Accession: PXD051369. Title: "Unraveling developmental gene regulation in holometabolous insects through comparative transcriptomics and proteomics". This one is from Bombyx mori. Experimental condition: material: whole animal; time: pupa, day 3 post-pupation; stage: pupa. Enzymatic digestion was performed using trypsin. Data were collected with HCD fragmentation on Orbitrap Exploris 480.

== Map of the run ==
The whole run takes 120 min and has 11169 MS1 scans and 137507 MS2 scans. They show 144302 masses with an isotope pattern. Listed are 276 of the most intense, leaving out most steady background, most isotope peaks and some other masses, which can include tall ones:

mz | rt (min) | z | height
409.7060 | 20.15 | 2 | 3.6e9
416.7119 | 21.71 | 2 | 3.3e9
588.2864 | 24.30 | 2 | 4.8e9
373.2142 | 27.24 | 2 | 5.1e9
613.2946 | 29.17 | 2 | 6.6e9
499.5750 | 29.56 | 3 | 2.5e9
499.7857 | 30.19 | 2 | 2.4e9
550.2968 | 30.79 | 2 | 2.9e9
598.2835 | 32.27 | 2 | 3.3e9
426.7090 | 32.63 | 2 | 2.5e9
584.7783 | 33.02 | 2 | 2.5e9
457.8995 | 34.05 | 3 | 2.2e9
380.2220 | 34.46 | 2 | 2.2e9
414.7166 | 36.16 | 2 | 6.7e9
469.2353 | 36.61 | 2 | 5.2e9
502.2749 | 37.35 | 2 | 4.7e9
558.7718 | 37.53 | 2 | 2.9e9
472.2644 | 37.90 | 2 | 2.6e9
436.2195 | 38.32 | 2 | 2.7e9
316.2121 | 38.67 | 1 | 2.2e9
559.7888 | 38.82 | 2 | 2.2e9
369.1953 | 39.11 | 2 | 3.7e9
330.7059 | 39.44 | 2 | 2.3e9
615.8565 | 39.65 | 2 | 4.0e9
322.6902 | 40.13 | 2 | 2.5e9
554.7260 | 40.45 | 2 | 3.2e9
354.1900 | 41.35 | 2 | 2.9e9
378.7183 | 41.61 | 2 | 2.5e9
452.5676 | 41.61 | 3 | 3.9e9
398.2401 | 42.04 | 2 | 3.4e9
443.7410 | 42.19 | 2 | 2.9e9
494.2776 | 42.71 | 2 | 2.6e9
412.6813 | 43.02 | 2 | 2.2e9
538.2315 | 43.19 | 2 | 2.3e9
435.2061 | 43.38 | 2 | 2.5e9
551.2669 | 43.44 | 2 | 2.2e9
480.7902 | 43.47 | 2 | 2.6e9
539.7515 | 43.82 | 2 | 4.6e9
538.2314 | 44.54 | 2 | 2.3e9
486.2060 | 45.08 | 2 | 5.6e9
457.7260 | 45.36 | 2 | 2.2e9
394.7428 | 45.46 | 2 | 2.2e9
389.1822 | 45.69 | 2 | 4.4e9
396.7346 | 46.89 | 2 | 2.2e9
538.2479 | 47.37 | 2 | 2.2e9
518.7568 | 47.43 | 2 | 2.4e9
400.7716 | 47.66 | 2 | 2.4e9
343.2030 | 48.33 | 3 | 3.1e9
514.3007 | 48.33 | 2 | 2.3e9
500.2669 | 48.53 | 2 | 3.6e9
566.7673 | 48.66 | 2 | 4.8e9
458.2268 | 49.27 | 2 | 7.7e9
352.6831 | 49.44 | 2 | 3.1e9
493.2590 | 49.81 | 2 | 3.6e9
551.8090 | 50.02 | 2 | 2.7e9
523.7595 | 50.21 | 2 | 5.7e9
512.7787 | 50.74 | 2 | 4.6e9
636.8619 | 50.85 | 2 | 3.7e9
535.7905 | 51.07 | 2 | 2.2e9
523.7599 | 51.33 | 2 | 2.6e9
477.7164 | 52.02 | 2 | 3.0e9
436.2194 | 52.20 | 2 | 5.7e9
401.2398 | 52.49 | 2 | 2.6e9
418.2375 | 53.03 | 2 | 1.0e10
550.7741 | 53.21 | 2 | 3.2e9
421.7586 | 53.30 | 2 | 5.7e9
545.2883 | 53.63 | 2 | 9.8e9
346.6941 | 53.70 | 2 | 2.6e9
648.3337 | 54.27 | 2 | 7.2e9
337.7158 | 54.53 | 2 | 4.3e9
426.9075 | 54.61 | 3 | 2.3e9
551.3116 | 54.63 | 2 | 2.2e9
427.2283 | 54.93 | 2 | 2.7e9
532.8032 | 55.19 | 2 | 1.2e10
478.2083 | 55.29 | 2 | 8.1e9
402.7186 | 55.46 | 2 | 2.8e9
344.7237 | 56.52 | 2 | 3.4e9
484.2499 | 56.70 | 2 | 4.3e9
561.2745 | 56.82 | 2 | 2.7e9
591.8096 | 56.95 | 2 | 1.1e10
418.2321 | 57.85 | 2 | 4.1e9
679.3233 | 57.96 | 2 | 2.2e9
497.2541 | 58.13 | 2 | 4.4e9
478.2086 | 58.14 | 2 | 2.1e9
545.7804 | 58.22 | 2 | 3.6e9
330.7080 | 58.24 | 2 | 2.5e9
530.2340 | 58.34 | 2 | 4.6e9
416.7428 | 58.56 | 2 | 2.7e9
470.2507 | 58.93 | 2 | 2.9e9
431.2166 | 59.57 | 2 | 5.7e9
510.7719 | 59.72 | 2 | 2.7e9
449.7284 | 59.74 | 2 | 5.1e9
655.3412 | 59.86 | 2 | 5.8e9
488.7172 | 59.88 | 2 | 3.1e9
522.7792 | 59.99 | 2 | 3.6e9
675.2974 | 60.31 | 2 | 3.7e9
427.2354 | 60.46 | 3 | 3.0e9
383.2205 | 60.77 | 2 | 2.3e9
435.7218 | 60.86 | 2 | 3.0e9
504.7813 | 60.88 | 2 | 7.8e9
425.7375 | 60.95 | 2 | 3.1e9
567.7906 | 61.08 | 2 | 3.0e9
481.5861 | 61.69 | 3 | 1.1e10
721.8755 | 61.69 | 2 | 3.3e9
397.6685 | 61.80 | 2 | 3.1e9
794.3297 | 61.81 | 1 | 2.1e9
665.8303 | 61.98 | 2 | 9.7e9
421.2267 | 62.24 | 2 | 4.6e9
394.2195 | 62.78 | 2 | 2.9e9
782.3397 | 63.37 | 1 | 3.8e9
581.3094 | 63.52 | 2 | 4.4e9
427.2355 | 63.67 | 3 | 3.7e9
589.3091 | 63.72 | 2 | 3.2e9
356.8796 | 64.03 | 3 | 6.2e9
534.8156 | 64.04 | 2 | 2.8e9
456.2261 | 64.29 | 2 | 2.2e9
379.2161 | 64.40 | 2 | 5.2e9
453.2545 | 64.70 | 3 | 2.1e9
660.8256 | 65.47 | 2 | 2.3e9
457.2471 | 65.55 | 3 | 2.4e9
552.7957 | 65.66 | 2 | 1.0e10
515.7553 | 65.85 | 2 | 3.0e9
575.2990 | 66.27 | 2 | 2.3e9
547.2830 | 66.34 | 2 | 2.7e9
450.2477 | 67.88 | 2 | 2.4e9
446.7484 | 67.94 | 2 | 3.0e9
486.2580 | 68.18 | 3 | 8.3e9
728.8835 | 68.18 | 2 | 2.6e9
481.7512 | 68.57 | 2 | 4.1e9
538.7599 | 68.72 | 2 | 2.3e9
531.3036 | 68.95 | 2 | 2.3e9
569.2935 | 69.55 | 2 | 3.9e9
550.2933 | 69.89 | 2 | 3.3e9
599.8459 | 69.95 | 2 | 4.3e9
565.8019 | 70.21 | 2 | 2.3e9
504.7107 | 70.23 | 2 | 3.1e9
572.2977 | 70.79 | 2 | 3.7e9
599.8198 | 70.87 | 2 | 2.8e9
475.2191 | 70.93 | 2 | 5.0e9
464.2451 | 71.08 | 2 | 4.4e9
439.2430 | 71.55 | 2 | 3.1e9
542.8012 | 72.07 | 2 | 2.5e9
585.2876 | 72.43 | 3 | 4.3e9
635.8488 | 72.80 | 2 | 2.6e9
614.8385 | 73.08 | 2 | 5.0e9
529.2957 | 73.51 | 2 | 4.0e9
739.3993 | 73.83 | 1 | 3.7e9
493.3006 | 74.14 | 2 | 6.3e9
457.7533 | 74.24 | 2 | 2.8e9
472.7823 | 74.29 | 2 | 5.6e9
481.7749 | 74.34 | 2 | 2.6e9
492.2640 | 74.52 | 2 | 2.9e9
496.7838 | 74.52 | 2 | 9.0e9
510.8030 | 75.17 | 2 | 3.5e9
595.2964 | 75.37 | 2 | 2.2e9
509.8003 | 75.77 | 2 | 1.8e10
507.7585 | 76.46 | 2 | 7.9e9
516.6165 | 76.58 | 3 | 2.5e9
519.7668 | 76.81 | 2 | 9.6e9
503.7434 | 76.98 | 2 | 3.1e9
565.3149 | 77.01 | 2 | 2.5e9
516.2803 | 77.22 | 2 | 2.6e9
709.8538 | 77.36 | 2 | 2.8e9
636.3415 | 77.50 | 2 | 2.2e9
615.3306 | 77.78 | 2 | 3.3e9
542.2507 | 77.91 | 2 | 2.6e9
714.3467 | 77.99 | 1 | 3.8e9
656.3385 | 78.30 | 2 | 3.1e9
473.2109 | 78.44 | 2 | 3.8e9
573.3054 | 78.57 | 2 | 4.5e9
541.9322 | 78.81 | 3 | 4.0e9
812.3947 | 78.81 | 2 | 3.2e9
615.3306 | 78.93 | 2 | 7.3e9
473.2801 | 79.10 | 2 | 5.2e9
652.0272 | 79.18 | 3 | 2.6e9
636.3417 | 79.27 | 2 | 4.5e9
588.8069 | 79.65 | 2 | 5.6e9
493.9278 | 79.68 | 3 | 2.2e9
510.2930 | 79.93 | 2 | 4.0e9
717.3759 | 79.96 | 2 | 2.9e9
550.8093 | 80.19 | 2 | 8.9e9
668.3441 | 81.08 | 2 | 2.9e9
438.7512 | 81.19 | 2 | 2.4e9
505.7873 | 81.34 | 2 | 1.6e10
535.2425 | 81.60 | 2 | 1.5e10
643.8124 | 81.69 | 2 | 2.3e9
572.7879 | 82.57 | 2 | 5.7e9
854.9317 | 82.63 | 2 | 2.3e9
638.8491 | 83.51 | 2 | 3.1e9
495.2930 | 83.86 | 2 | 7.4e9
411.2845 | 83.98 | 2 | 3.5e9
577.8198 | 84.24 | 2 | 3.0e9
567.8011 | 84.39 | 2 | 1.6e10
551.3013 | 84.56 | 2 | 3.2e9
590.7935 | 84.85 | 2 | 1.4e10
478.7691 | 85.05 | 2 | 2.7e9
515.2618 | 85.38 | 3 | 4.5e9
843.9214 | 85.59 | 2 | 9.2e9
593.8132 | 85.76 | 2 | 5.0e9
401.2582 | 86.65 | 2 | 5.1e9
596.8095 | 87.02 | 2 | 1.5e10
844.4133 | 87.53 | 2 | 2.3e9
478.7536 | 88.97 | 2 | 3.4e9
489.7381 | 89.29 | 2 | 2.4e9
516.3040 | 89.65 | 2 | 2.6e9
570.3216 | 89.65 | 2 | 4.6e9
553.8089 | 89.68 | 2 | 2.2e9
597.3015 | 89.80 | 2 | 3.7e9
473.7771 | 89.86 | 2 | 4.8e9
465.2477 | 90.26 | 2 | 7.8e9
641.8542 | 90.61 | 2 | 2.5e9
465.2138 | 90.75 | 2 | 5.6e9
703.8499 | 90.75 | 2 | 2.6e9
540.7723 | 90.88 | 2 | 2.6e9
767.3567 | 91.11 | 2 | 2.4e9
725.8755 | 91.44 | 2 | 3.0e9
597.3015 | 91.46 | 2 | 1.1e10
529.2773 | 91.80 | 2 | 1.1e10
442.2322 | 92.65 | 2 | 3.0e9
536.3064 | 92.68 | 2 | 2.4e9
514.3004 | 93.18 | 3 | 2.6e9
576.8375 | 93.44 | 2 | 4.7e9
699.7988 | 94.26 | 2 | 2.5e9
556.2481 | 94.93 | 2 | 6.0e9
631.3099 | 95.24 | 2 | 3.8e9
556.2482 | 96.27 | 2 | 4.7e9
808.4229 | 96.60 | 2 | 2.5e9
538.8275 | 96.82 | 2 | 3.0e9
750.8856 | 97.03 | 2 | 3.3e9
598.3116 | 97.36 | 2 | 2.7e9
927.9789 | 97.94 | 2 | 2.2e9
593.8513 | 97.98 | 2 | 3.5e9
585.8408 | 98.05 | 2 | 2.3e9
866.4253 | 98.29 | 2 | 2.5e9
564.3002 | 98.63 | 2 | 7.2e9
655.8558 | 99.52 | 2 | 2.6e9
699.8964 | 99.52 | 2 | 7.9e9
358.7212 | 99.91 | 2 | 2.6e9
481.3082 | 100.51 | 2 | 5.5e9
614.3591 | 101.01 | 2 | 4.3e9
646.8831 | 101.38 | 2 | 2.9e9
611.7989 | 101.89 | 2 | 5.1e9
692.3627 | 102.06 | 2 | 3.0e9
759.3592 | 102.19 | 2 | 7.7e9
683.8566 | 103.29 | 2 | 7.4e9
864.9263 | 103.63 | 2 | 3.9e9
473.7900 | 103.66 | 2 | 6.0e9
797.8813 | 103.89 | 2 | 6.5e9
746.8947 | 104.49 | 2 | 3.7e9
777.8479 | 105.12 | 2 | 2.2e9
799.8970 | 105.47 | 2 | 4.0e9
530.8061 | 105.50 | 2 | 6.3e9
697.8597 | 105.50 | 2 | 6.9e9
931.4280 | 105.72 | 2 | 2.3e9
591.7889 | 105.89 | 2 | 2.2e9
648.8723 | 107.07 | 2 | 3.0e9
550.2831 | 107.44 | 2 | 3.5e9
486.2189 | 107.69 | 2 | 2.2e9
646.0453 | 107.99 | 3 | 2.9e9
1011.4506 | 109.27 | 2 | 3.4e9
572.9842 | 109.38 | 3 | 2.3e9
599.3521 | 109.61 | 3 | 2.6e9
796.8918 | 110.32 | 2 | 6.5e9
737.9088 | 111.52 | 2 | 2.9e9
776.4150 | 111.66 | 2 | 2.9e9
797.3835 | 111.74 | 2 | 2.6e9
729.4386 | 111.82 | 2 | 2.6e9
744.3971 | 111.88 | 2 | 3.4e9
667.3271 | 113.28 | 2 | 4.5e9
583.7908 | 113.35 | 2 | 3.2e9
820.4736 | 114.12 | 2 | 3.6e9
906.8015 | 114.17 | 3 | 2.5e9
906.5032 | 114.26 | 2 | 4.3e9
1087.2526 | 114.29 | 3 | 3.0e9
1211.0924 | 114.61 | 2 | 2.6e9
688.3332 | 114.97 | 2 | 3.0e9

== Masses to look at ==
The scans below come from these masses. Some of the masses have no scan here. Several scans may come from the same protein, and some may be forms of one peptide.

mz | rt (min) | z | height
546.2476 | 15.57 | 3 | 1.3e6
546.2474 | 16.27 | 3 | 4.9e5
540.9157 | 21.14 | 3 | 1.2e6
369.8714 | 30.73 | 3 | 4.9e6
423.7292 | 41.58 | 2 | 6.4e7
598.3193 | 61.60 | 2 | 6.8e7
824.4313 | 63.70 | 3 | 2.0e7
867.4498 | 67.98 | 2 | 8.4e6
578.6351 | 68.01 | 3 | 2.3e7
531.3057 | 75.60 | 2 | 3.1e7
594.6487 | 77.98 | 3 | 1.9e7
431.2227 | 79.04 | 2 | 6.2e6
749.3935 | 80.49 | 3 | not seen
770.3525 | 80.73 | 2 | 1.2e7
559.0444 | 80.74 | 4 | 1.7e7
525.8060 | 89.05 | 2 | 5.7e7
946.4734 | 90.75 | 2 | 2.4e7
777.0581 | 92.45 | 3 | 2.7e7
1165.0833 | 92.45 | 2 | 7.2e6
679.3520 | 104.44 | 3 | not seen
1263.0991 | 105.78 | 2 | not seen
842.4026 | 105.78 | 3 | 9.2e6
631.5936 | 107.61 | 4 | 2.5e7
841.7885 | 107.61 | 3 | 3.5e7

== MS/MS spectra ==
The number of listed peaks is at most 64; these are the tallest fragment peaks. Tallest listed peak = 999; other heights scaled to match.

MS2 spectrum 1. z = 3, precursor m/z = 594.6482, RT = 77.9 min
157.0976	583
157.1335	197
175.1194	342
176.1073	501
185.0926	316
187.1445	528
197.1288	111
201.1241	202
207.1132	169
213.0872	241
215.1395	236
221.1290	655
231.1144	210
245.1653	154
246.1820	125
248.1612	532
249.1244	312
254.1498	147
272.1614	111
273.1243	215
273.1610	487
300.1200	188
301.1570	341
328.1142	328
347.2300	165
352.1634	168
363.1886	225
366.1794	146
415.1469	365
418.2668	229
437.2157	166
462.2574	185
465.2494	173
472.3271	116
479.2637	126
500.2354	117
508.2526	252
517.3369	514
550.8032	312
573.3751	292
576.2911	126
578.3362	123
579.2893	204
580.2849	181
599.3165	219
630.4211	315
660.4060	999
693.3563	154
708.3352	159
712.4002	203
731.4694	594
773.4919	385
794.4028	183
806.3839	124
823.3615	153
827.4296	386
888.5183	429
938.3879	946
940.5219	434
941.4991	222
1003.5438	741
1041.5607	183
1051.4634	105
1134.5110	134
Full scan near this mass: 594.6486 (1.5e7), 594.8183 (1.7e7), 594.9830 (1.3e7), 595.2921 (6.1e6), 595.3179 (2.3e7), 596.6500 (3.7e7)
Best candidate: ALDHAAEDDITIVATVK
Posterior probability: 0.99
Not ruled out: nothing close
Protein: Actin-interacting protein 1 (A0A8R2AI39)
Annotated peaks: 246.18 y2, 347.23 y3, 418.27 y4, 517.34 y5, 630.42 y6, 731.47 y7, 437.22 b4, 508.25 b5, 579.29 b6, 708.34 b7, 823.36 b8, 938.39 b9, 1051.46 b10, 201.12 y4-NH3^2, 1134.51 b11-H2O, 157.13 a2, 272.16 a3, 366.18 internal-LDH

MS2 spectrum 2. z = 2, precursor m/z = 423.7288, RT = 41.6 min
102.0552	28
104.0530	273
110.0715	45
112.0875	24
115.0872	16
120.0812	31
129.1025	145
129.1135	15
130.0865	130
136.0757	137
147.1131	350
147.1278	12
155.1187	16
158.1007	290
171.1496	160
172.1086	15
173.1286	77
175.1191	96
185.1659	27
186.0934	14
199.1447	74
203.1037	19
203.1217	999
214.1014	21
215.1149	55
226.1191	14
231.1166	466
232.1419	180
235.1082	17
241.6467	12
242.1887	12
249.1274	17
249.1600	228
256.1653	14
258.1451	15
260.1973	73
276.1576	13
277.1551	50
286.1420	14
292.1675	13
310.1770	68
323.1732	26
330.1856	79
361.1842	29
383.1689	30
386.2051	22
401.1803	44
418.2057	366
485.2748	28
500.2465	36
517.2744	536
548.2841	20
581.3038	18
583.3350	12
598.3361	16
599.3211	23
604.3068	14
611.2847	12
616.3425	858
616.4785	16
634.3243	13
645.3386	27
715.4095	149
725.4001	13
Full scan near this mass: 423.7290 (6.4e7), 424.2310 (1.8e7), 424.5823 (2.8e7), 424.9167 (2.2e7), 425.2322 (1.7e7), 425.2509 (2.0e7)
Best candidate: MVVVGEGR
Posterior probability: 0.99
Not ruled out: nothing close
Protein: Actin-interacting protein 1 (A0A8R2AI39)
Annotated peaks: 175.12 y1, 232.14 y2, 361.18 y3, 418.21 y4, 517.27 y5, 616.34 y6, 715.41 y7, 231.12 b2, 330.19 b3, 215.11 y2-NH3, 401.18 y4-NH3, 500.25 y5-NH3, 598.34 y6-H2O, 599.32 y6-NH3, 203.12 a2, 171.15 internal-VV-CO, 199.14 internal-VV, 256.17 internal-VVG, 286.14 internal-VGE, 102.06 imm(E), 104.05 imm(M), 112.09 imm(R-NH3), 129.11 imm(R)

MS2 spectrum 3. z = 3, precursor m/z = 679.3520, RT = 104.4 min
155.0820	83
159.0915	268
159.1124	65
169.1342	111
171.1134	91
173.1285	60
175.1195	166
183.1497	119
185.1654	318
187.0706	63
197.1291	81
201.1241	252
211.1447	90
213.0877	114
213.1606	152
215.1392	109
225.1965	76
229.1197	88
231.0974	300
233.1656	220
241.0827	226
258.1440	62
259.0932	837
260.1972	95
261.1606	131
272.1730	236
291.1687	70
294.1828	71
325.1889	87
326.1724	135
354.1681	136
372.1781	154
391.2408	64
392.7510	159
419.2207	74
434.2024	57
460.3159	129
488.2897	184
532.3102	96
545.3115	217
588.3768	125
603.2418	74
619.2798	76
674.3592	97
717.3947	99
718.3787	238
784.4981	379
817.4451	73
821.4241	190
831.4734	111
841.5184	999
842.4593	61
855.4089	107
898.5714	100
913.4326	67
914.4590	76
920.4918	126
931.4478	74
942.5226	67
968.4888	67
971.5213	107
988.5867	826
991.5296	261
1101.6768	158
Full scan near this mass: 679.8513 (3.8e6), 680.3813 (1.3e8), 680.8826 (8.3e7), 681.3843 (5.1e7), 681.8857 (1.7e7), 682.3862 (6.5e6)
Best candidate: IVTASEDNTIAVFEGPPFK at M+1
Posterior probability: 0.99
Not ruled out: nothing close
Protein: Actin-interacting protein 1 (A0A8R2AI39)
Annotated peaks: 294.18 y2, 391.24 y3, 488.29 y4, 545.31 y5, 674.36 y6, 821.42 y7, 920.49 y8, 991.53 y9, 213.16 b2, 931.45 b9, 913.43 b9-H2O, 185.17 a2

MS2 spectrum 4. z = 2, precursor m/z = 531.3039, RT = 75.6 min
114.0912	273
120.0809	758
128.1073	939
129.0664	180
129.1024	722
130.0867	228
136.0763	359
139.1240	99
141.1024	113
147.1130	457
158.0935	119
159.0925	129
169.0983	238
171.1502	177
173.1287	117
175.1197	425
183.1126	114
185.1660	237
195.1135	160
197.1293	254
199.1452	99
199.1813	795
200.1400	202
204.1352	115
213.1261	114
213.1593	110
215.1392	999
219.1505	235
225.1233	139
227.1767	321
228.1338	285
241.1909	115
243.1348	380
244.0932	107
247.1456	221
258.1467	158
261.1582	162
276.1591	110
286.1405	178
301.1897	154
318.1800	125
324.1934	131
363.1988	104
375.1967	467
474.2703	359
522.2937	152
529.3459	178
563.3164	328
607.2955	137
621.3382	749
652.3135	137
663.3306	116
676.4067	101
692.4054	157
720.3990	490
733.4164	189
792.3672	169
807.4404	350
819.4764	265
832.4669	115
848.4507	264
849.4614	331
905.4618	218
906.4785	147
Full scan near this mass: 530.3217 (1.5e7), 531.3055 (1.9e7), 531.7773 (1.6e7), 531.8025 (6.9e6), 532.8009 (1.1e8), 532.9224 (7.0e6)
Best candidate: ELVVFVGGNK
Posterior probability: 0.99
Not ruled out: nothing close
Protein: Actin-interacting protein 1 (A0A8R2AI39)
Annotated peaks: 147.11 y1, 261.16 y2, 318.18 y3, 375.20 y4, 474.27 y5, 621.34 y6, 720.40 y7, 819.48 y8, 243.13 b2, 129.10 y1-H2O, 130.09 y1-NH3, 225.12 b2-H2O, 324.19 b3-H2O, 215.14 a2, 522.29 precursor-H2O^2, 120.08 imm(F)

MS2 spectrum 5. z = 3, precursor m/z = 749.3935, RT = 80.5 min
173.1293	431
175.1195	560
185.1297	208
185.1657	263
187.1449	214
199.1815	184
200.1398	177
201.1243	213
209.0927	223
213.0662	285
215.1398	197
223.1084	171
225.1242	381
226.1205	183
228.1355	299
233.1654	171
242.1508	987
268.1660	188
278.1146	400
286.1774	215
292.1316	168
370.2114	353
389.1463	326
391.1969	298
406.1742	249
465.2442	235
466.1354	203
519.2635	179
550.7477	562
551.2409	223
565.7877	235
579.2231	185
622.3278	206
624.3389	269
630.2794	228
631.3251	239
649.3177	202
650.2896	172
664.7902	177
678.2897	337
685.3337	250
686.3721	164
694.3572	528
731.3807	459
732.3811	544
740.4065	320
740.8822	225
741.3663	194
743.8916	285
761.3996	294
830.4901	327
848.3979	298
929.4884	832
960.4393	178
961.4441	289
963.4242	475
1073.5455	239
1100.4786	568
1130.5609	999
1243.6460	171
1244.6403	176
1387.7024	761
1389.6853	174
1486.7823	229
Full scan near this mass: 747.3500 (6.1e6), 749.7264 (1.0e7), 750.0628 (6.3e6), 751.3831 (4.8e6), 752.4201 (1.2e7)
Best candidate: LQQYNLVGSLGGSPAHYASGVK
Posterior probability: 0.90
Not ruled out: nothing close
Protein: Cuticle protein (A0A8R2C6Q2)
Annotated peaks: 624.34 y6, 761.40 y7, 929.49 y9, 465.24 y9^2, 1073.55 y11, 1130.56 y12, 565.79 y12^2, 1243.65 y13, 622.33 y13^2, 1387.70 y15, 694.36 y15^2, 1486.78 y16, 743.89 y16^2, 242.15 b2, 370.21 b3, 286.18 y3-NH3, 225.12 b2-NH3, 228.14 internal-LGG, 391.20 internal-YNL, 406.17 internal-QYN, 1244.64 y13 13C

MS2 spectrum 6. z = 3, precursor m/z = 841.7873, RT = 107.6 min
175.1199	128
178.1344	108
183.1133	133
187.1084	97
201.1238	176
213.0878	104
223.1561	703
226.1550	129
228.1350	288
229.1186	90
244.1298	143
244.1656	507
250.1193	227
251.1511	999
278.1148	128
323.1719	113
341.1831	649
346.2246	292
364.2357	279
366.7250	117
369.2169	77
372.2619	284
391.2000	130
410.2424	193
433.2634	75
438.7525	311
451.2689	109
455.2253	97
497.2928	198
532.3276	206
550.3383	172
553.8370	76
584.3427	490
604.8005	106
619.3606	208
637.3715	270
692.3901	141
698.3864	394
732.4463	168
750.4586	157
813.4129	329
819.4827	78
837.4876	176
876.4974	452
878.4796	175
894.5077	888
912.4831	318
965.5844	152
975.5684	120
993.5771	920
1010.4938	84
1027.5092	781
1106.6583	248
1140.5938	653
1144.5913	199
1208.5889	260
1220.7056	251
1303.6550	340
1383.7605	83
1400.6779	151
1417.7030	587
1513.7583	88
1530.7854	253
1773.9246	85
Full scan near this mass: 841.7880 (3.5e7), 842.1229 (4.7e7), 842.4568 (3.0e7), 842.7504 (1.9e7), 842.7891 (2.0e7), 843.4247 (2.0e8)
Best candidate: HLISVSLSGVINYLDVDNPDKPK
Posterior probability: 0.99
Not ruled out: nothing close
Protein: Actin-interacting protein 1 (A0A8R2AI39)
Annotated peaks: 244.17 y2, 372.26 y3, 584.34 y5, 698.39 y6, 813.41 y7, 912.48 y8, 1027.51 y9, 1140.59 y10, 1303.66 y11, 1417.70 y12, 1530.79 y13, 1773.92 y16, 251.15 b2, 364.24 b3, 451.27 b4, 550.34 b5, 637.37 b6, 750.46 b7, 837.49 b8, 894.51 b9, 993.58 b10, 497.29 b10^2, 1106.66 b11, 553.84 b11^2, 1220.71 b12, 1383.76 b13, 692.39 b13^2, 226.16 y2-H2O, 341.18 y6-NH3^2, 1400.68 y12-NH3, 1513.76 y13-NH3, 346.22 b3-H2O, 532.33 b5-H2O, 619.36 b6-H2O, 732.45 b7-H2O, 366.73 b7-H2O^2, 819.48 b8-H2O, 410.24 b8-H2O^2, 876.50 b9-H2O, 438.75 b9-H2O^2, 975.57 b10-H2O, 223.16 a2, 965.58 a10, 183.11 internal-IS-H2O, 187.11 internal-SV, 201.12 internal-IS, 213.09 internal-PD, 228.14 internal-IN, 229.12 internal-LD, 244.13 internal-DK, 250.12 internal-NY-CO, 278.11 internal-NY, 391.20 internal-INY, 455.23 internal-NPDK

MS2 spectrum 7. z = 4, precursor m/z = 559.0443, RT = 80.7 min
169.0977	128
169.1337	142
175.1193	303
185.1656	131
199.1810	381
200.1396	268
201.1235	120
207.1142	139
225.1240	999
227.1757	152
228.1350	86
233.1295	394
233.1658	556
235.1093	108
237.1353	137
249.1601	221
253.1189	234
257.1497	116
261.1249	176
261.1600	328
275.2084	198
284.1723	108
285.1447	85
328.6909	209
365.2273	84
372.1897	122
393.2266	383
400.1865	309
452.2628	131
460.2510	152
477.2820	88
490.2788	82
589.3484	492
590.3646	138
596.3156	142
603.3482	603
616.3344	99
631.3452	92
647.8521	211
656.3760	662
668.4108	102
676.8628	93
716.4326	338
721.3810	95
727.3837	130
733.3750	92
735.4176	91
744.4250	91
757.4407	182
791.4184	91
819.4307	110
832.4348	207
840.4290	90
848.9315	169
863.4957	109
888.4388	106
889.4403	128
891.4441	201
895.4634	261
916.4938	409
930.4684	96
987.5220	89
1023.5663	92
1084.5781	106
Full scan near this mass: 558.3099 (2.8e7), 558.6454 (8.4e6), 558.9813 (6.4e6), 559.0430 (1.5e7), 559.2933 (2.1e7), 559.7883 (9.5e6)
Best candidate: IFLYDGATSELKGEIGSPAHK
Posterior probability: 0.99
Not ruled out: nothing close
Protein: Actin-interacting protein 1 (A0A8R2AI39)
Annotated peaks: 284.17 y2, 452.26 y4, 596.32 y6, 237.14 y7^3, 895.46 y9, 1023.57 y10, 676.86 y13^2, 727.38 y14^2, 791.42 y16^2, 848.93 y17^2, 930.47 y18^2, 261.16 b2, 819.43 b15^2, 891.44 b17^2, 840.43 y17-NH3^2, 233.17 a2

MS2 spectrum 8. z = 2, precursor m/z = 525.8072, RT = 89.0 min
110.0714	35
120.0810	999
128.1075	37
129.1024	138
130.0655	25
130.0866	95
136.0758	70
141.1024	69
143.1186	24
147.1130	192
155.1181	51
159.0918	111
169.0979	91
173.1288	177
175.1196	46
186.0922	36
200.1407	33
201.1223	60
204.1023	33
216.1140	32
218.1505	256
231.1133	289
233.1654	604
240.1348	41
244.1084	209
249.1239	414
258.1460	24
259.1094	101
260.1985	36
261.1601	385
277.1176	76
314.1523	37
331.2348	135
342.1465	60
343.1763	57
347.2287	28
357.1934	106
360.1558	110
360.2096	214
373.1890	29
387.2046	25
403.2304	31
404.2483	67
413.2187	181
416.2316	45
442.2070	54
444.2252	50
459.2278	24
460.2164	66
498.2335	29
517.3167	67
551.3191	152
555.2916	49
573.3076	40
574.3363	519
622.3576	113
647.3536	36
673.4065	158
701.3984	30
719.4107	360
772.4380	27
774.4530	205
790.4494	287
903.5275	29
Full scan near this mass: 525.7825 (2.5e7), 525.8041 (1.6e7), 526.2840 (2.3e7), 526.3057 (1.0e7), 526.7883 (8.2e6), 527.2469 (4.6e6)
Best candidate: FLAPAFGSIK
Posterior probability: 0.90
Not ruled out: nothing close
Protein: Cuticle protein (A0A8R2C6Q2)
Annotated peaks: 147.11 y1, 260.20 y2, 347.23 y3, 404.25 y4, 551.32 y5, 622.36 y6, 719.41 y7, 360.21 y7^2, 790.45 y8, 903.53 y9, 261.16 b2, 647.35 b6, 129.10 y1-H2O, 130.09 y1-NH3, 701.40 y7-H2O, 772.44 y8-H2O, 233.17 a2, 141.10 internal-AP-CO, 169.10 internal-AP, 173.13 internal-SI-CO, 201.12 internal-SI, 240.13 internal-APA, 258.15 internal-GSI, 373.19 internal-PAFG, 387.20 internal-APAF, 460.22 internal-PAFGS, 573.31 internal-PAFGSI, 120.08 imm(F)

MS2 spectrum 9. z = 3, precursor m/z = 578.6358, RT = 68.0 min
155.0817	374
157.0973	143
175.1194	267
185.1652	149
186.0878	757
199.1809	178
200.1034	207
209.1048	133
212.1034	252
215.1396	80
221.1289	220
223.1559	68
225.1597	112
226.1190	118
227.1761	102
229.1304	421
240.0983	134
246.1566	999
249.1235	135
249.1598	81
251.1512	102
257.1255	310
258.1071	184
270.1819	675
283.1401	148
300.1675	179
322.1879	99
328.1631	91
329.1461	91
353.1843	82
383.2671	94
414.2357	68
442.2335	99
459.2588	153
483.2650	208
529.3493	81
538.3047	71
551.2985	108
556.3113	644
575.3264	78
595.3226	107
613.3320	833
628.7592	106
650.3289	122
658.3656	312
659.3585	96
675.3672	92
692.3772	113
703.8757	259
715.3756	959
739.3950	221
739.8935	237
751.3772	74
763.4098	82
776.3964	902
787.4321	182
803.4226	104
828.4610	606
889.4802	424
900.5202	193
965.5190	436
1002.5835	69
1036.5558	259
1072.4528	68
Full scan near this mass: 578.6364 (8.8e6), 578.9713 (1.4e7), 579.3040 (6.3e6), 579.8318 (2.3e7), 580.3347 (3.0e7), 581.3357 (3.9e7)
Best candidate: GAGAAGAELAHLGPVTDAR
Posterior probability: 0.99
Not ruled out: nothing close
Protein: Actin-interacting protein 1 (A0A8R2AI39)
Annotated peaks: 175.12 y1, 246.16 y2, 715.38 y7, 828.46 y8, 965.52 y9, 483.27 y9^2, 1036.56 y10, 575.33 y11^2, 675.37 y13^2, 703.88 y14^2, 739.40 y15^2, 803.42 y17^2, 186.09 b3, 257.13 b4, 328.16 b5, 229.13 y2-NH3, 751.38 b10-H2O, 300.17 a5, 200.10 internal-AGA, 240.10 internal-GAE-H2O, 258.11 internal-GAE, 322.19 internal-LAH, 329.15 internal-AGAE, 739.89 y15^2 13C

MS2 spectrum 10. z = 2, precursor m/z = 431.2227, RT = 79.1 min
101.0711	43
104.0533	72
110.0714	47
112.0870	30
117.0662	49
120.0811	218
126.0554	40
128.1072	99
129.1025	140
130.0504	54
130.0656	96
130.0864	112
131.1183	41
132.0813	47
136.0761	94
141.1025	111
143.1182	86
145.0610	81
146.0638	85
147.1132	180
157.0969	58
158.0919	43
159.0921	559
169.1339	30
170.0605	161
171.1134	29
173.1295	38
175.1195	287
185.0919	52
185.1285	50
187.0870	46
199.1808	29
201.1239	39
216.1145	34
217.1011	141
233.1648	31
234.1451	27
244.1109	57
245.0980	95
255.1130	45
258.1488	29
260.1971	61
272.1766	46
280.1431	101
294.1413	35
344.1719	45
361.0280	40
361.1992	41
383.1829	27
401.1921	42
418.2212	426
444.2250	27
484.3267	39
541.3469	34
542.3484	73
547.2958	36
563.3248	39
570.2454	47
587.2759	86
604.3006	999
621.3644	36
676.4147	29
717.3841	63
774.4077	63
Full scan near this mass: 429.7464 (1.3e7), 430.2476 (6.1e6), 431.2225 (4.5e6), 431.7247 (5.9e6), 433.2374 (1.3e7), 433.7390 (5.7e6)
Best candidate: SGIWGWR
Posterior probability: 0.99
Not ruled out: nothing close
Protein: Ankyrin repeat domain-containing protein (A0A8R2LXB9)
Annotated peaks: 175.12 y1, 361.20 y2, 418.22 y3, 604.30 y4, 717.38 y5, 774.41 y6, 145.06 b2, 258.15 b3, 444.23 b4, 158.09 y1-NH3, 344.17 y2-NH3, 401.19 y3-NH3, 587.28 y4-NH3, 294.14 y4-NH3^2, 117.07 a2, 143.12 internal-GI-CO, 171.11 internal-GI, 216.11 internal-WG-CO, 244.11 internal-WG, 112.09 imm(R-NH3), 159.09 imm(W)

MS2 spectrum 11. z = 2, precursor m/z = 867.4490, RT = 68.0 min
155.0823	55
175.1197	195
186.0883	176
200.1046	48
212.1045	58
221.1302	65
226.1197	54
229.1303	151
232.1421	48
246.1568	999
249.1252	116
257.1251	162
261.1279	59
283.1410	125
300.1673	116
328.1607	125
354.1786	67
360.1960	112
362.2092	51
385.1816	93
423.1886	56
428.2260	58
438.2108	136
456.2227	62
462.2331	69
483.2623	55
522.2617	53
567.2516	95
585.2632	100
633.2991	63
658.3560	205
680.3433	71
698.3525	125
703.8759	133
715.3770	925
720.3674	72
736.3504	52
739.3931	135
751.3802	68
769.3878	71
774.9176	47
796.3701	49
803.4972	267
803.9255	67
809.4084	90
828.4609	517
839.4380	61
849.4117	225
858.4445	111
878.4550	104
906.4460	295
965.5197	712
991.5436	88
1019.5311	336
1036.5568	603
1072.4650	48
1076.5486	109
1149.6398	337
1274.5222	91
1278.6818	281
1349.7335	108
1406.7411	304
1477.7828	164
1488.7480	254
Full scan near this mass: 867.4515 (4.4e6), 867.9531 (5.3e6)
The same neutral mass as scan 9, in a different charge state and at about the same time. Recurring here: that scan's y2, y7, y8, y9, y9^2, y10, y14^2 and y15^2.
Best candidate: GAGAAGAELAHLGPVTDAR
Posterior probability: 0.99
Not ruled out: nothing close
Protein: Actin-interacting protein 1 (A0A8R2AI39)
Annotated peaks: 175.12 y1, 246.16 y2, 462.23 y4, 658.36 y6, 715.38 y7, 828.46 y8, 965.52 y9, 483.26 y9^2, 1036.56 y10, 1149.64 y11, 1278.68 y12, 1349.73 y13, 1406.74 y14, 703.88 y14^2, 1477.78 y15, 739.39 y15^2, 774.92 y16^2, 186.09 b3, 257.13 b4, 328.16 b5, 385.18 b6, 456.22 b7, 585.26 b8, 698.35 b9, 769.39 b10, 906.45 b11, 1019.53 b12, 1076.55 b13, 1488.75 b17, 229.13 y2-NH3, 438.21 b7-H2O, 567.25 b8-H2O, 680.34 b9-H2O, 751.38 b10-H2O, 300.17 a5, 428.23 a7, 878.46 a11, 858.44 precursor-H2O^2, 155.08 internal-GP, 200.10 internal-AGA

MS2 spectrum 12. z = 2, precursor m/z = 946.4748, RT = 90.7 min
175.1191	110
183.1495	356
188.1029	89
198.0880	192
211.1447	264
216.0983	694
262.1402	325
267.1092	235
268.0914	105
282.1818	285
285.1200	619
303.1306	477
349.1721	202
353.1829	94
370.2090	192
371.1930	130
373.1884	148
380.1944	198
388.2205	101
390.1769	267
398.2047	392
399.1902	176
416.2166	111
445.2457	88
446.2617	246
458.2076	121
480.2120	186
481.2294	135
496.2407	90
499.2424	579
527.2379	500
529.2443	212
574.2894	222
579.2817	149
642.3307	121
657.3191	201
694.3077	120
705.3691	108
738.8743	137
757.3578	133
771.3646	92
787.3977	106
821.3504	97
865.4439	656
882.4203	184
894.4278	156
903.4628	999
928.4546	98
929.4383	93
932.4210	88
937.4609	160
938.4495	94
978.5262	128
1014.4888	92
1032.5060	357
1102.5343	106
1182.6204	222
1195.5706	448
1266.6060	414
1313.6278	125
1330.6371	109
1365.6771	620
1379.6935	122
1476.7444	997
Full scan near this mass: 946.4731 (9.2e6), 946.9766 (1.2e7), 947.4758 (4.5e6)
Best candidate: QSSLPLAYEPTC(cam)VAIDK
Posterior probability: 0.99
Not ruled out: nothing close
Protein: Actin-interacting protein 1 (A0A8R2AI39)
Annotated peaks: 262.14 y2, 446.26 y4, 903.46 y8, 1032.51 y9, 1195.57 y10, 1266.61 y11, 1379.69 y12, 1476.74 y13, 738.87 y13^2, 216.10 b2, 303.13 b3, 416.22 b4, 1014.49 y9-H2O, 198.09 b2-H2O, 285.12 b3-H2O, 398.20 b4-H2O, 399.19 b4-NH3, 496.24 b5-NH3, 188.10 a2, 388.22 a4, 183.15 internal-LP-CO, 211.14 internal-LP, 282.18 internal-PLA, 445.25 internal-PLAY, 458.21 internal-PTC(cam)V, 529.24 internal-PTC(cam)VA, 574.29 internal-PLAYE, 642.33 internal-PTC(cam)VAI

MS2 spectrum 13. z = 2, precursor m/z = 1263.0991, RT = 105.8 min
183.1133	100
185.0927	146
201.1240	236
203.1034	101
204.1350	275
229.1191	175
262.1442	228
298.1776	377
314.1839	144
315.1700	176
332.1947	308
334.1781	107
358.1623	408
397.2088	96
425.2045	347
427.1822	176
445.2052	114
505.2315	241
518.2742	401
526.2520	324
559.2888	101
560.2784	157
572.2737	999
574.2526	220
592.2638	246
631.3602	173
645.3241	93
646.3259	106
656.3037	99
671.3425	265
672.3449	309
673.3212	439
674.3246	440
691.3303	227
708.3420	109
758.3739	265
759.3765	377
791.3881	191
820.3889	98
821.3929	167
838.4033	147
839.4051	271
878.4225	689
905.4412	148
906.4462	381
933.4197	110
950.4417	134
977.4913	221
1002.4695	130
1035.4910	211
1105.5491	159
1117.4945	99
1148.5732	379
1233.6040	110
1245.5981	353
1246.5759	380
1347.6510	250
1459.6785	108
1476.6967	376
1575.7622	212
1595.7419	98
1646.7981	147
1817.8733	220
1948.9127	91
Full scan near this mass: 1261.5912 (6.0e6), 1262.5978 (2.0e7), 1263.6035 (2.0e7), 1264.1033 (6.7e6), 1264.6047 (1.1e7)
Best candidate: TTLFNMGNAVENQQVSC(cam)LWQGK
Posterior probability: 0.99
Not ruled out: nothing close
Protein: Actin-interacting protein 1 (A0A8R2AI39)
Annotated peaks: 204.14 y2, 332.19 y3, 518.27 y4, 631.36 y5, 791.39 y6, 878.42 y7, 977.49 y8, 1105.55 y9, 1233.60 y10, 1347.65 y11, 674.32 y11^2, 1476.70 y12, 1575.76 y13, 1646.80 y14, 1817.87 y16, 1948.91 y17, 203.10 b2, 708.34 b6, 950.44 b9, 314.18 y3-H2O, 315.17 y3-NH3, 1459.68 y12-NH3, 185.09 b2-H2O, 298.18 b3-H2O, 559.29 b5-H2O, 560.28 b5-NH3, 933.42 b9-NH3

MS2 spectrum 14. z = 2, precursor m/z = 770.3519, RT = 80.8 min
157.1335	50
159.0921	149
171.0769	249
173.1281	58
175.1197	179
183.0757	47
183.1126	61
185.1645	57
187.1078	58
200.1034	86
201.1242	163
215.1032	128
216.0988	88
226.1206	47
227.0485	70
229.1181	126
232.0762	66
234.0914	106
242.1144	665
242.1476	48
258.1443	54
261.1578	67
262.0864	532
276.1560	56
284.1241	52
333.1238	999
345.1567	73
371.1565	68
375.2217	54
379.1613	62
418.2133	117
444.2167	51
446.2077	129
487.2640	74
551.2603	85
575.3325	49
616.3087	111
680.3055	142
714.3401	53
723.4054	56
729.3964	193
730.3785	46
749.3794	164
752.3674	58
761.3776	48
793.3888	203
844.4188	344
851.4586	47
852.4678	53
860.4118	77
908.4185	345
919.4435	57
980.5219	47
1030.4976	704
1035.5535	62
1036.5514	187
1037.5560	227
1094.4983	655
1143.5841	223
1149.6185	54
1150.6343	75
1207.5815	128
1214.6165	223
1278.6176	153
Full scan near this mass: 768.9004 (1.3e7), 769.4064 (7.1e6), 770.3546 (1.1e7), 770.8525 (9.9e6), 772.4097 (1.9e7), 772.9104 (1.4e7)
Best candidate: TC(cam)AIWDIETM(ox)QR
Posterior probability: 0.99
Not ruled out: nothing close
Protein: Actin-interacting protein 1 (A0A8R2AI39)
Annotated peaks: 175.12 y1, 551.26 y4, 680.31 y5, 793.39 y6, 908.42 y7, 1094.50 y8, 1207.58 y9, 1278.62 y10, 262.09 b2, 333.12 b3, 446.21 b4, 487.26 y4-CH4SO, 616.31 y5-CH4SO, 729.40 y6-CH4SO, 844.42 y7-CH4SO, 1030.50 y8-CH4SO, 1143.58 y9-CH4SO, 1214.62 y10-CH4SO, 234.09 a2, 418.21 a4, 159.09 imm(W)

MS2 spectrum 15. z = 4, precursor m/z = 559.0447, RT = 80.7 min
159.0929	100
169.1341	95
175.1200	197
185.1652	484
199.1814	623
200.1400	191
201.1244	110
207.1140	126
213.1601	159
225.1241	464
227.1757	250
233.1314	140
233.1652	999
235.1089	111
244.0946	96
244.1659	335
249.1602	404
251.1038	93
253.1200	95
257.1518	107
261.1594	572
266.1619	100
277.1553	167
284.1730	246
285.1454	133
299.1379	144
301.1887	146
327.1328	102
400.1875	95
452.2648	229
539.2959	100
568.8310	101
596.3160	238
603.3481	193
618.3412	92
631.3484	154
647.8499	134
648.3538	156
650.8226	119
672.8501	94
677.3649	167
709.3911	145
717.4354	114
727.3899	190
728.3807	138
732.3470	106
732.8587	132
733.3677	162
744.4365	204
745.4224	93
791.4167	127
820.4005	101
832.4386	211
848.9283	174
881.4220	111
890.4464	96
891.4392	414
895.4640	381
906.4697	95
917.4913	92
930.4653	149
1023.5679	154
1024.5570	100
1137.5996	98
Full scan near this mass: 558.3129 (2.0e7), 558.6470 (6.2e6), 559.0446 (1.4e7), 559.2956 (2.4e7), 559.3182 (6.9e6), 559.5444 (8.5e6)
Same precursor as scan 7 and at about the same time. Recurring here: that scan's y4, y6, y9, y10, y14^2, y16^2, y17^2 and y18^2.
Best candidate: IFLYDGATSELKGEIGSPAHK
Posterior probability: 0.99
Not ruled out: nothing close
Protein: Actin-interacting protein 1 (A0A8R2AI39)
Annotated peaks: 284.17 y2, 452.26 y4, 539.30 y5, 596.32 y6, 709.39 y7, 895.46 y9, 1023.57 y10, 568.83 y11^2, 727.39 y14^2, 791.42 y16^2, 848.93 y17^2, 930.47 y18^2, 261.16 b2, 891.44 b17^2, 266.16 y2-H2O, 233.17 a2, 244.09 internal-DGA

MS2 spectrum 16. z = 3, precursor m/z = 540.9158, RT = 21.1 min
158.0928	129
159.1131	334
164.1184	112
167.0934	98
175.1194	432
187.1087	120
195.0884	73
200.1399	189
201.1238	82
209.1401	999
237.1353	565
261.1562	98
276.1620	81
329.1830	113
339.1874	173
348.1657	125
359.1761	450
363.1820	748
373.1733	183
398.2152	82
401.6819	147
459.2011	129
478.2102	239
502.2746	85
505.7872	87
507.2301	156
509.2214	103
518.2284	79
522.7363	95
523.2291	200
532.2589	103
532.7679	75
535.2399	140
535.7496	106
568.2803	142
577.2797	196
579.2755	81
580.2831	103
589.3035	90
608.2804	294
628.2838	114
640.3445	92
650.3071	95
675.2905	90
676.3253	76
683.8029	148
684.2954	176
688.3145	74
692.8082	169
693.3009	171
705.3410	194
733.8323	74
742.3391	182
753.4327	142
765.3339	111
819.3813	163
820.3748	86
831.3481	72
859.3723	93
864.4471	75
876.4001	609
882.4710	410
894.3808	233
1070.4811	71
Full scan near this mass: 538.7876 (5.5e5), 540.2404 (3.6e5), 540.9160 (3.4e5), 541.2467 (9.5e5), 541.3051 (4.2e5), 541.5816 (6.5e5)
Best candidate: HVEGQGHGNQVN(deam)GMR
Posterior probability: 0.99
Not ruled out: nothing close
Protein: Actin-interacting protein 1 (A0A8R2AI39)
Annotated peaks: 175.12 y1, 363.18 y3, 478.21 y4, 577.28 y5, 705.34 y6, 819.38 y7, 876.40 y8, 507.23 y9^2, 1070.48 y10, 535.75 y10^2, 628.28 y12^2, 692.81 y13^2, 742.34 y14^2, 237.14 b2, 608.28 b6, 373.17 b7^2, 401.68 b8^2, 522.74 b10^2, 158.09 y1-NH3, 688.31 y6-NH3, 859.37 y8-NH3, 683.80 y13-H2O^2, 684.30 y13-NH3^2, 733.83 y14-NH3^2, 348.17 b3-H2O, 209.14 a2, 580.28 a6, 535.24 precursor-NH3^3, 167.09 internal-GH-CO, 195.09 internal-GH

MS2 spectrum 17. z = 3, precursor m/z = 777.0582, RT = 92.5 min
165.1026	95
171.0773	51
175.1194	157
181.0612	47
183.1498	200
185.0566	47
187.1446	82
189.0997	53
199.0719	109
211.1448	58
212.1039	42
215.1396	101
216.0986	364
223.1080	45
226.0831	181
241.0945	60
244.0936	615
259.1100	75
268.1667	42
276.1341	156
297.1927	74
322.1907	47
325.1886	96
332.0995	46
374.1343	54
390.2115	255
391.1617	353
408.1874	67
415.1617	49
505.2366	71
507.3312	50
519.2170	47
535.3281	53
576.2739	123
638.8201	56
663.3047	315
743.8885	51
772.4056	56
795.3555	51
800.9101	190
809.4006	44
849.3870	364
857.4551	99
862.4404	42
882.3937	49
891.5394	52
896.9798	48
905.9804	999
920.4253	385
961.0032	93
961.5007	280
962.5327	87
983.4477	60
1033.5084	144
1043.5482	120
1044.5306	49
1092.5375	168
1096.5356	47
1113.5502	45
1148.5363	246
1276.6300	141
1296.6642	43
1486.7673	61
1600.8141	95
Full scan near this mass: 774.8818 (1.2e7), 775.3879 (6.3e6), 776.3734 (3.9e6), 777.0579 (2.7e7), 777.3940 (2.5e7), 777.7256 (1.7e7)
Best candidate: NEFQPIGGPIKDIAWSADSQR
Posterior probability: 0.99
Not ruled out: nothing close
Protein: Actin-interacting protein 1 (A0A8R2AI39)
Annotated peaks: 175.12 y1, 390.21 y3, 505.24 y4, 576.27 y5, 663.30 y6, 849.39 y7, 920.43 y8, 1033.51 y9, 1148.54 y10, 1276.63 y11, 638.82 y11^2, 1486.77 y13, 743.89 y13^2, 772.41 y14^2, 1600.81 y15, 800.91 y15^2, 857.46 y16^2, 905.98 y17^2, 1043.55 y19^2, 244.09 b2, 391.16 b3, 519.22 b4, 1296.66 b12, 896.98 y17-H2O^2, 961.00 y18-H2O^2, 961.50 y18-NH3^2, 226.08 b2-H2O, 374.13 b3-NH3, 216.10 a2, 183.15 internal-PI-CO, 211.14 internal-PI, 212.10 internal-GGP, 268.17 internal-PIG, 276.13 internal-FQ, 325.19 internal-PIGG, 535.33 internal-PIGGPI

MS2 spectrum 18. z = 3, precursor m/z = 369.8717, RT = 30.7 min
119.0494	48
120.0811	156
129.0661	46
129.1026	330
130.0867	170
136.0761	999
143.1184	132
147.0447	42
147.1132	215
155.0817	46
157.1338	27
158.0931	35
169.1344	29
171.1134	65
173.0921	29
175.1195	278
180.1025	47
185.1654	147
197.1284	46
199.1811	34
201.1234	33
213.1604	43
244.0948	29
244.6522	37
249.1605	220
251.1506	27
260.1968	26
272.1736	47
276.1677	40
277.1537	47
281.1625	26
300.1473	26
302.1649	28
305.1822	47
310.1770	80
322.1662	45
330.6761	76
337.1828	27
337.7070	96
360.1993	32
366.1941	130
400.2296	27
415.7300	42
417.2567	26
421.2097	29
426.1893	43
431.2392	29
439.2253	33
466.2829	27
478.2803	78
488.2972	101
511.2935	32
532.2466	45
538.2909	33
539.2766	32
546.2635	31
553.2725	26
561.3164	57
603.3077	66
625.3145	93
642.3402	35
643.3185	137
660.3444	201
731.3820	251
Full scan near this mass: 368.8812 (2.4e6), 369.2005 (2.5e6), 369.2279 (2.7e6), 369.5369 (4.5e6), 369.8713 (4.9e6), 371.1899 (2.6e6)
Best candidate: YLVAGDANRK at M+1
Posterior probability: 0.99
Not ruled out: nothing close
Protein: Actin-interacting protein 1 (A0A8R2AI39)
Annotated peaks: 147.11 y1, 417.26 y3, 488.30 y4, 244.65 y4^2, 302.16 y5^2, 660.34 y6, 330.68 y6^2, 731.38 y7, 366.19 y7^2, 415.73 y8^2, 277.15 b2, 129.10 y1-H2O, 130.09 y1-NH3, 400.23 y3-NH3, 642.34 y6-H2O, 643.32 y6-NH3, 322.17 y6-NH3^2, 249.16 a2, 129.07 internal-AG, 143.12 internal-VA-CO, 171.11 internal-VA, 185.17 internal-LV-CO, 213.16 internal-LV, 244.09 internal-AGD, 136.08 imm(Y)

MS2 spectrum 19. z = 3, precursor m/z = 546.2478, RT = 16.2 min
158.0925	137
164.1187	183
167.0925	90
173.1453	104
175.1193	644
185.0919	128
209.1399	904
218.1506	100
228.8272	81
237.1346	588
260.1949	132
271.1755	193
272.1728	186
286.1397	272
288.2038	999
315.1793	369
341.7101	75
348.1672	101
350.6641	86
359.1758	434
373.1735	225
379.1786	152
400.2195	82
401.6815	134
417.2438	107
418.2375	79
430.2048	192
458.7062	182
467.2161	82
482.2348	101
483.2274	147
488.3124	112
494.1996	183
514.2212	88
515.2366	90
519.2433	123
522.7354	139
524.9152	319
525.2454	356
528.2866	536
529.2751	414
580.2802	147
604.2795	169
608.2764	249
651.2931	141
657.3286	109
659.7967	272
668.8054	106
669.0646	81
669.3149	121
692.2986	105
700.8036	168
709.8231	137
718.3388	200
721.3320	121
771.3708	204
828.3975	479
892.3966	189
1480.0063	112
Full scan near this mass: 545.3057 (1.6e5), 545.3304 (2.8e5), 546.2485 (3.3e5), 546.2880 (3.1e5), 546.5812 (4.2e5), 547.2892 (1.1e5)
Relative to scan 16, the neutral mass is about 16.00 Da heavier. Shared peaks include that scan's b2, b6, b7^2, b8^2, b10^2 and y1. Moved by the same mass, divided by the ion's charge: that scan's y3 to 379.18, y4 to 494.20, y6 to 721.33, y8 to 892.40, y9^2 to 515.24.
Best candidate: HVEGQGHGNQVN(deam)GM(ox)R
Posterior probability: 0.99
Not ruled out: nothing close
Protein: Actin-interacting protein 1 (A0A8R2AI39)
Annotated peaks: 175.12 y1, 379.18 y3, 494.20 y4, 721.33 y6, 892.40 y8, 515.24 y9^2, 700.80 y13^2, 237.13 b2, 608.28 b6, 373.17 b7^2, 401.68 b8^2, 458.71 b9^2, 522.74 b10^2, 158.09 y1-NH3, 315.18 y3-CH4SO, 430.20 y4-CH4SO, 529.28 y5-CH4SO, 657.33 y6-CH4SO, 828.40 y8-CH4SO, 668.81 y13-CH4SO^2, 348.17 b3-H2O, 514.22 b10-NH3^2, 209.14 a2, 524.92 precursor-CH4SO^3, 286.14 internal-VEG, 525.25 precursor-CH4SO^3 13C

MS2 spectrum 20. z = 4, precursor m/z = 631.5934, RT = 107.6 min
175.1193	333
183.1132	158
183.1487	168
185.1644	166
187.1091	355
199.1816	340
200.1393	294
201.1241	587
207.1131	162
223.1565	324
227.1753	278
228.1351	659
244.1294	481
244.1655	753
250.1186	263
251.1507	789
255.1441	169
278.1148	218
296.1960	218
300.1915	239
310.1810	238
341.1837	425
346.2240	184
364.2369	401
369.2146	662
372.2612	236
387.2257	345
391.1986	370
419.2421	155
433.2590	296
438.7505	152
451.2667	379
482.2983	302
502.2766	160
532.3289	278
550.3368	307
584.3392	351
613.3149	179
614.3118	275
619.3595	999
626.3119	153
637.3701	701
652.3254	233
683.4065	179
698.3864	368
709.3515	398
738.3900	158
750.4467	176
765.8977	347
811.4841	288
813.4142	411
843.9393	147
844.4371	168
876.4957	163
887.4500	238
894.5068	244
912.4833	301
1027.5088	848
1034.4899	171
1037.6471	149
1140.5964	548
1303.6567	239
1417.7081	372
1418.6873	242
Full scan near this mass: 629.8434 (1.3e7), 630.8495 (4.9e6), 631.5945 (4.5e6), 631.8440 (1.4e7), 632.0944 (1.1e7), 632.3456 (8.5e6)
The same neutral mass as scan 6, in a different charge state and at about the same time. Recurring here: that scan's y5, y6, y7, y8, y9, y10, y11 and y12.
Best candidate: HLISVSLSGVINYLDVDNPDKPK
Posterior probability: 0.99
Not ruled out: nothing close
Protein: Actin-interacting protein 1 (A0A8R2AI39)
Annotated peaks: 244.17 y2, 372.26 y3, 584.34 y5, 698.39 y6, 813.41 y7, 912.48 y8, 1027.51 y9, 1140.60 y10, 1303.66 y11, 652.33 y11^2, 1417.71 y12, 709.35 y12^2, 765.90 y13^2, 843.94 y15^2, 887.45 y16^2, 251.15 b2, 364.24 b3, 451.27 b4, 550.34 b5, 637.37 b6, 750.45 b7, 419.24 b8^2, 894.51 b9, 341.18 y6-NH3^2, 346.22 b3-H2O, 433.26 b4-H2O, 532.33 b5-H2O, 619.36 b6-H2O, 310.18 b6-H2O^2, 876.50 b9-H2O, 438.75 b9-H2O^2, 223.16 a2, 183.11 internal-IS-H2O, 187.11 internal-SV, 199.18 internal-LI-CO, 200.14 internal-IN-CO, 201.12 internal-IS, 227.18 internal-LI, 228.14 internal-IN, 244.13 internal-DK, 250.12 internal-NY-CO, 278.11 internal-NY, 300.19 internal-ISV, 387.23 internal-ISVS, 391.20 internal-INY, 844.44 y15^2 13C

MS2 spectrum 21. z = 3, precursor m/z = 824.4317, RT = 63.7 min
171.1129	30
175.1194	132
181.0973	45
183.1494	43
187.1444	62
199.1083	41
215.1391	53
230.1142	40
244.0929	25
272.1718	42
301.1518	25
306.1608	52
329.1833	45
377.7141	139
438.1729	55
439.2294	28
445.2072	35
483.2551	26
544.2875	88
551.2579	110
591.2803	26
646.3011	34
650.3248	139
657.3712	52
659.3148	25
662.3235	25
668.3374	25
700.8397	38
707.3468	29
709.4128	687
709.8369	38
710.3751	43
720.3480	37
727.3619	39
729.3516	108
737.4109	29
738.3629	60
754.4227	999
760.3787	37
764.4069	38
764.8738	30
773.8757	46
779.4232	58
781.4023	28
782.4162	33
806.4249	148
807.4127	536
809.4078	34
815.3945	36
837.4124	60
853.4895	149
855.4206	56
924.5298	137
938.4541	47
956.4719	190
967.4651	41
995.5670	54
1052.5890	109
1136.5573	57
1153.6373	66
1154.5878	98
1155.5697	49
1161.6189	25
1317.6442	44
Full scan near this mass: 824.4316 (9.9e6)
Best candidate: KAEPTAEGATPTYTGAAVPLGSQPR at M+1
Posterior probability: 0.90
Not ruled out: nothing close
Protein: Actin-interacting protein 1 (A0A8R2AI39)
Annotated peaks: 175.12 y1, 272.17 y2, 544.29 y5, 657.37 y6, 754.42 y7, 377.71 y7^2, 853.49 y8, 924.53 y9, 995.57 y10, 1052.59 y11, 1153.64 y12, 329.18 b3, 727.36 b7, 855.42 b9, 956.47 b10, 1154.59 b12, 1317.64 b13, 659.31 b13^2, 709.84 b14^2, 738.36 b15^2, 773.88 b16^2, 837.41 b9-H2O, 938.45 b10-H2O, 1136.56 b12-H2O, 650.32 b13-H2O^2, 700.84 b14-H2O^2, 729.35 b15-H2O^2, 764.87 b16-H2O^2, 171.11 internal-AV, 181.10 internal-PT-H2O, 199.11 internal-PT, 230.11 internal-GAT, 301.15 internal-TGAA, 483.26 internal-PLGSQ, 591.28 internal-PTYTGA

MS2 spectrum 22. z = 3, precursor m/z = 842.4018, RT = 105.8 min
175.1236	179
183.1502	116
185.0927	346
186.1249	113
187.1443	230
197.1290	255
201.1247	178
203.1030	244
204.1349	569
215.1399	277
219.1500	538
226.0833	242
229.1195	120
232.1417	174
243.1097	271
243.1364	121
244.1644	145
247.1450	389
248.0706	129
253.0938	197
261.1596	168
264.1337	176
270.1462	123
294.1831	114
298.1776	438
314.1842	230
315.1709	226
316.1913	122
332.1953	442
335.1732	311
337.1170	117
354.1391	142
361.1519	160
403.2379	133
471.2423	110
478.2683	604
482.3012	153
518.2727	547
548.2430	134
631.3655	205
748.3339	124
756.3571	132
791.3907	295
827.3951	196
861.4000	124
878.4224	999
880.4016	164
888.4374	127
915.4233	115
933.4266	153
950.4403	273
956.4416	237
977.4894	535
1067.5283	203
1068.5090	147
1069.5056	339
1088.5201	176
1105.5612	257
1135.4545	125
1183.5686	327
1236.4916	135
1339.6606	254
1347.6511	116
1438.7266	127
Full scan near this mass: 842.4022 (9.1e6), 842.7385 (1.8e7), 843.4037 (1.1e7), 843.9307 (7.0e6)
Same neutral mass as scan 13, at another charge and at about the same time. Recurring here: that scan's y3, y4, y5, y6, y7, y8, y9 and y11.
Best candidate: TTLFNMGNAVENQQVSC(cam)LWQGK
Posterior probability: 0.99
Not ruled out: nothing close
Protein: Actin-interacting protein 1 (A0A8R2AI39)
Annotated peaks: 204.13 y2, 332.20 y3, 518.27 y4, 631.37 y5, 791.39 y6, 878.42 y7, 977.49 y8, 1105.56 y9, 1347.65 y11, 203.10 b2, 316.19 b3, 950.44 b9, 186.12 y2-H2O, 314.18 y3-H2O, 315.17 y3-NH3, 1088.52 y9-NH3, 185.09 b2-H2O, 298.18 b3-H2O, 748.33 b7-NH3, 861.40 b8-H2O, 933.43 b9-NH3, 187.14 internal-TL-CO, 197.13 internal-TL-H2O, 201.12 internal-VE-CO, 215.14 internal-TL, 229.12 internal-VE, 243.11 internal-NQ, 248.07 internal-SC(cam), 261.16 internal-LF

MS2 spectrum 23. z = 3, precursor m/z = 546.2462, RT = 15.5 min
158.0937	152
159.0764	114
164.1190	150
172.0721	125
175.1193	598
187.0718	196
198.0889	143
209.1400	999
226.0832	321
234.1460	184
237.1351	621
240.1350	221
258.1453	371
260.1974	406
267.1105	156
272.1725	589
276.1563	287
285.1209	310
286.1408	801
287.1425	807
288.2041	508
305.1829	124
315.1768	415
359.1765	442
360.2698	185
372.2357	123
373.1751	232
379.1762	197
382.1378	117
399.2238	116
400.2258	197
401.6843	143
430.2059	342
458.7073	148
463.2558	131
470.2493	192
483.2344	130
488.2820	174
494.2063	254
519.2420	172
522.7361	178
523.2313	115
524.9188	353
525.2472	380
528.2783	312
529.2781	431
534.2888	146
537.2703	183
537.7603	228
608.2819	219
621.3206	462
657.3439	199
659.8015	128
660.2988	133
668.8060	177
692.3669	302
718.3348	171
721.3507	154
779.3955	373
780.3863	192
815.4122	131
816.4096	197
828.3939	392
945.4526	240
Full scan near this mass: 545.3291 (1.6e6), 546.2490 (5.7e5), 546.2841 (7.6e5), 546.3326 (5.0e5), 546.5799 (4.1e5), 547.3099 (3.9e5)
The same precursor as scan 19. Shared peaks include scan 19's b6, b7^2, b8^2, b9^2, b10^2, y1, y3 and y4.
Best candidate: HVEGQGHGNQVN(deam)GM(ox)R
Posterior probability: 0.99
Not ruled out: nothing close
Protein: Actin-interacting protein 1 (A0A8R2AI39)
Annotated peaks: 175.12 y1, 379.18 y3, 494.21 y4, 237.14 b2, 608.28 b6, 373.18 b7^2, 401.68 b8^2, 458.71 b9^2, 522.74 b10^2, 158.09 y1-NH3, 315.18 y3-CH4SO, 430.21 y4-CH4SO, 529.28 y5-CH4SO, 828.39 y8-CH4SO, 209.14 a2, 524.92 precursor-CH4SO^3, 286.14 internal-VEG

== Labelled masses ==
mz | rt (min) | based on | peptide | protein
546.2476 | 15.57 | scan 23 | HVEGQGHGNQVN(deam)GM(ox)R | Actin-interacting protein 1 (A0A8R2AI39)
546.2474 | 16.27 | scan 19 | HVEGQGHGNQVN(deam)GM(ox)R | Actin-interacting protein 1 (A0A8R2AI39)
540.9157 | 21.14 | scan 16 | HVEGQGHGNQVN(deam)GMR | Actin-interacting protein 1 (A0A8R2AI39)
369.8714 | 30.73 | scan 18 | YLVAGDANRK at M+1 | Actin-interacting protein 1 (A0A8R2AI39)
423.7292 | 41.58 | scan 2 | MVVVGEGR | Actin-interacting protein 1 (A0A8R2AI39)
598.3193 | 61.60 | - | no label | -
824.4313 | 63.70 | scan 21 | KAEPTAEGATPTYTGAAVPLGSQPR at M+1 | Actin-interacting protein 1 (A0A8R2AI39)
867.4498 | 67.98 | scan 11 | GAGAAGAELAHLGPVTDAR | Actin-interacting protein 1 (A0A8R2AI39)
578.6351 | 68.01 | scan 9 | GAGAAGAELAHLGPVTDAR | Actin-interacting protein 1 (A0A8R2AI39)
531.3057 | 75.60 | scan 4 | ELVVFVGGNK | Actin-interacting protein 1 (A0A8R2AI39)
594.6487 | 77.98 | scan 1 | ALDHAAEDDITIVATVK | Actin-interacting protein 1 (A0A8R2AI39)
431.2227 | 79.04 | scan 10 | SGIWGWR | Ankyrin repeat domain-containing protein (A0A8R2LXB9)
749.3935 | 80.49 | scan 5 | LQQYNLVGSLGGSPAHYASGVK | Cuticle protein (A0A8R2C6Q2)
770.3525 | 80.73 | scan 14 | TC(cam)AIWDIETM(ox)QR | Actin-interacting protein 1 (A0A8R2AI39)
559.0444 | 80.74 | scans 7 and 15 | IFLYDGATSELKGEIGSPAHK | Actin-interacting protein 1 (A0A8R2AI39)
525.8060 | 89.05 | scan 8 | FLAPAFGSIK | Cuticle protein (A0A8R2C6Q2)
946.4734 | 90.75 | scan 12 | QSSLPLAYEPTC(cam)VAIDK | Actin-interacting protein 1 (A0A8R2AI39)
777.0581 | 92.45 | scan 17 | NEFQPIGGPIKDIAWSADSQR | Actin-interacting protein 1 (A0A8R2AI39)
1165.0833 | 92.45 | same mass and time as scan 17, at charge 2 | NEFQPIGGPIKDIAWSADSQR | Actin-interacting protein 1 (A0A8R2AI39)
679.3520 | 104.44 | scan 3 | IVTASEDNTIAVFEGPPFK at M+1 | Actin-interacting protein 1 (A0A8R2AI39)
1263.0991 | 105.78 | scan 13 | TTLFNMGNAVENQQVSC(cam)LWQGK | Actin-interacting protein 1 (A0A8R2AI39)
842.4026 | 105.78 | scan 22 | TTLFNMGNAVENQQVSC(cam)LWQGK | Actin-interacting protein 1 (A0A8R2AI39)
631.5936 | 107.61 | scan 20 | HLISVSLSGVINYLDVDNPDKPK | Actin-interacting protein 1 (A0A8R2AI39)
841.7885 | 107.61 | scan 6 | HLISVSLSGVINYLDVDNPDKPK | Actin-interacting protein 1 (A0A8R2AI39)

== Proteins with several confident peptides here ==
- Scans 1, 2, 3, 4, 6, 7, 9, 11, 12, 13, 14, 15, 16, 17, 18, 19, 20, 21, 22 and 23: 14 peptides of Actin-interacting protein 1 (A0A8R2AI39). These scans cover residues 96-124, 162-180, 213-233, 256-312, 355-369, 387-455, 475-493 and 500-509 of its 605 residues.
- Scans 5 and 8: 2 peptides of Cuticle protein (A0A8R2C6Q2). These scans cover residues 220-241 and 389-398 of its 511 residues.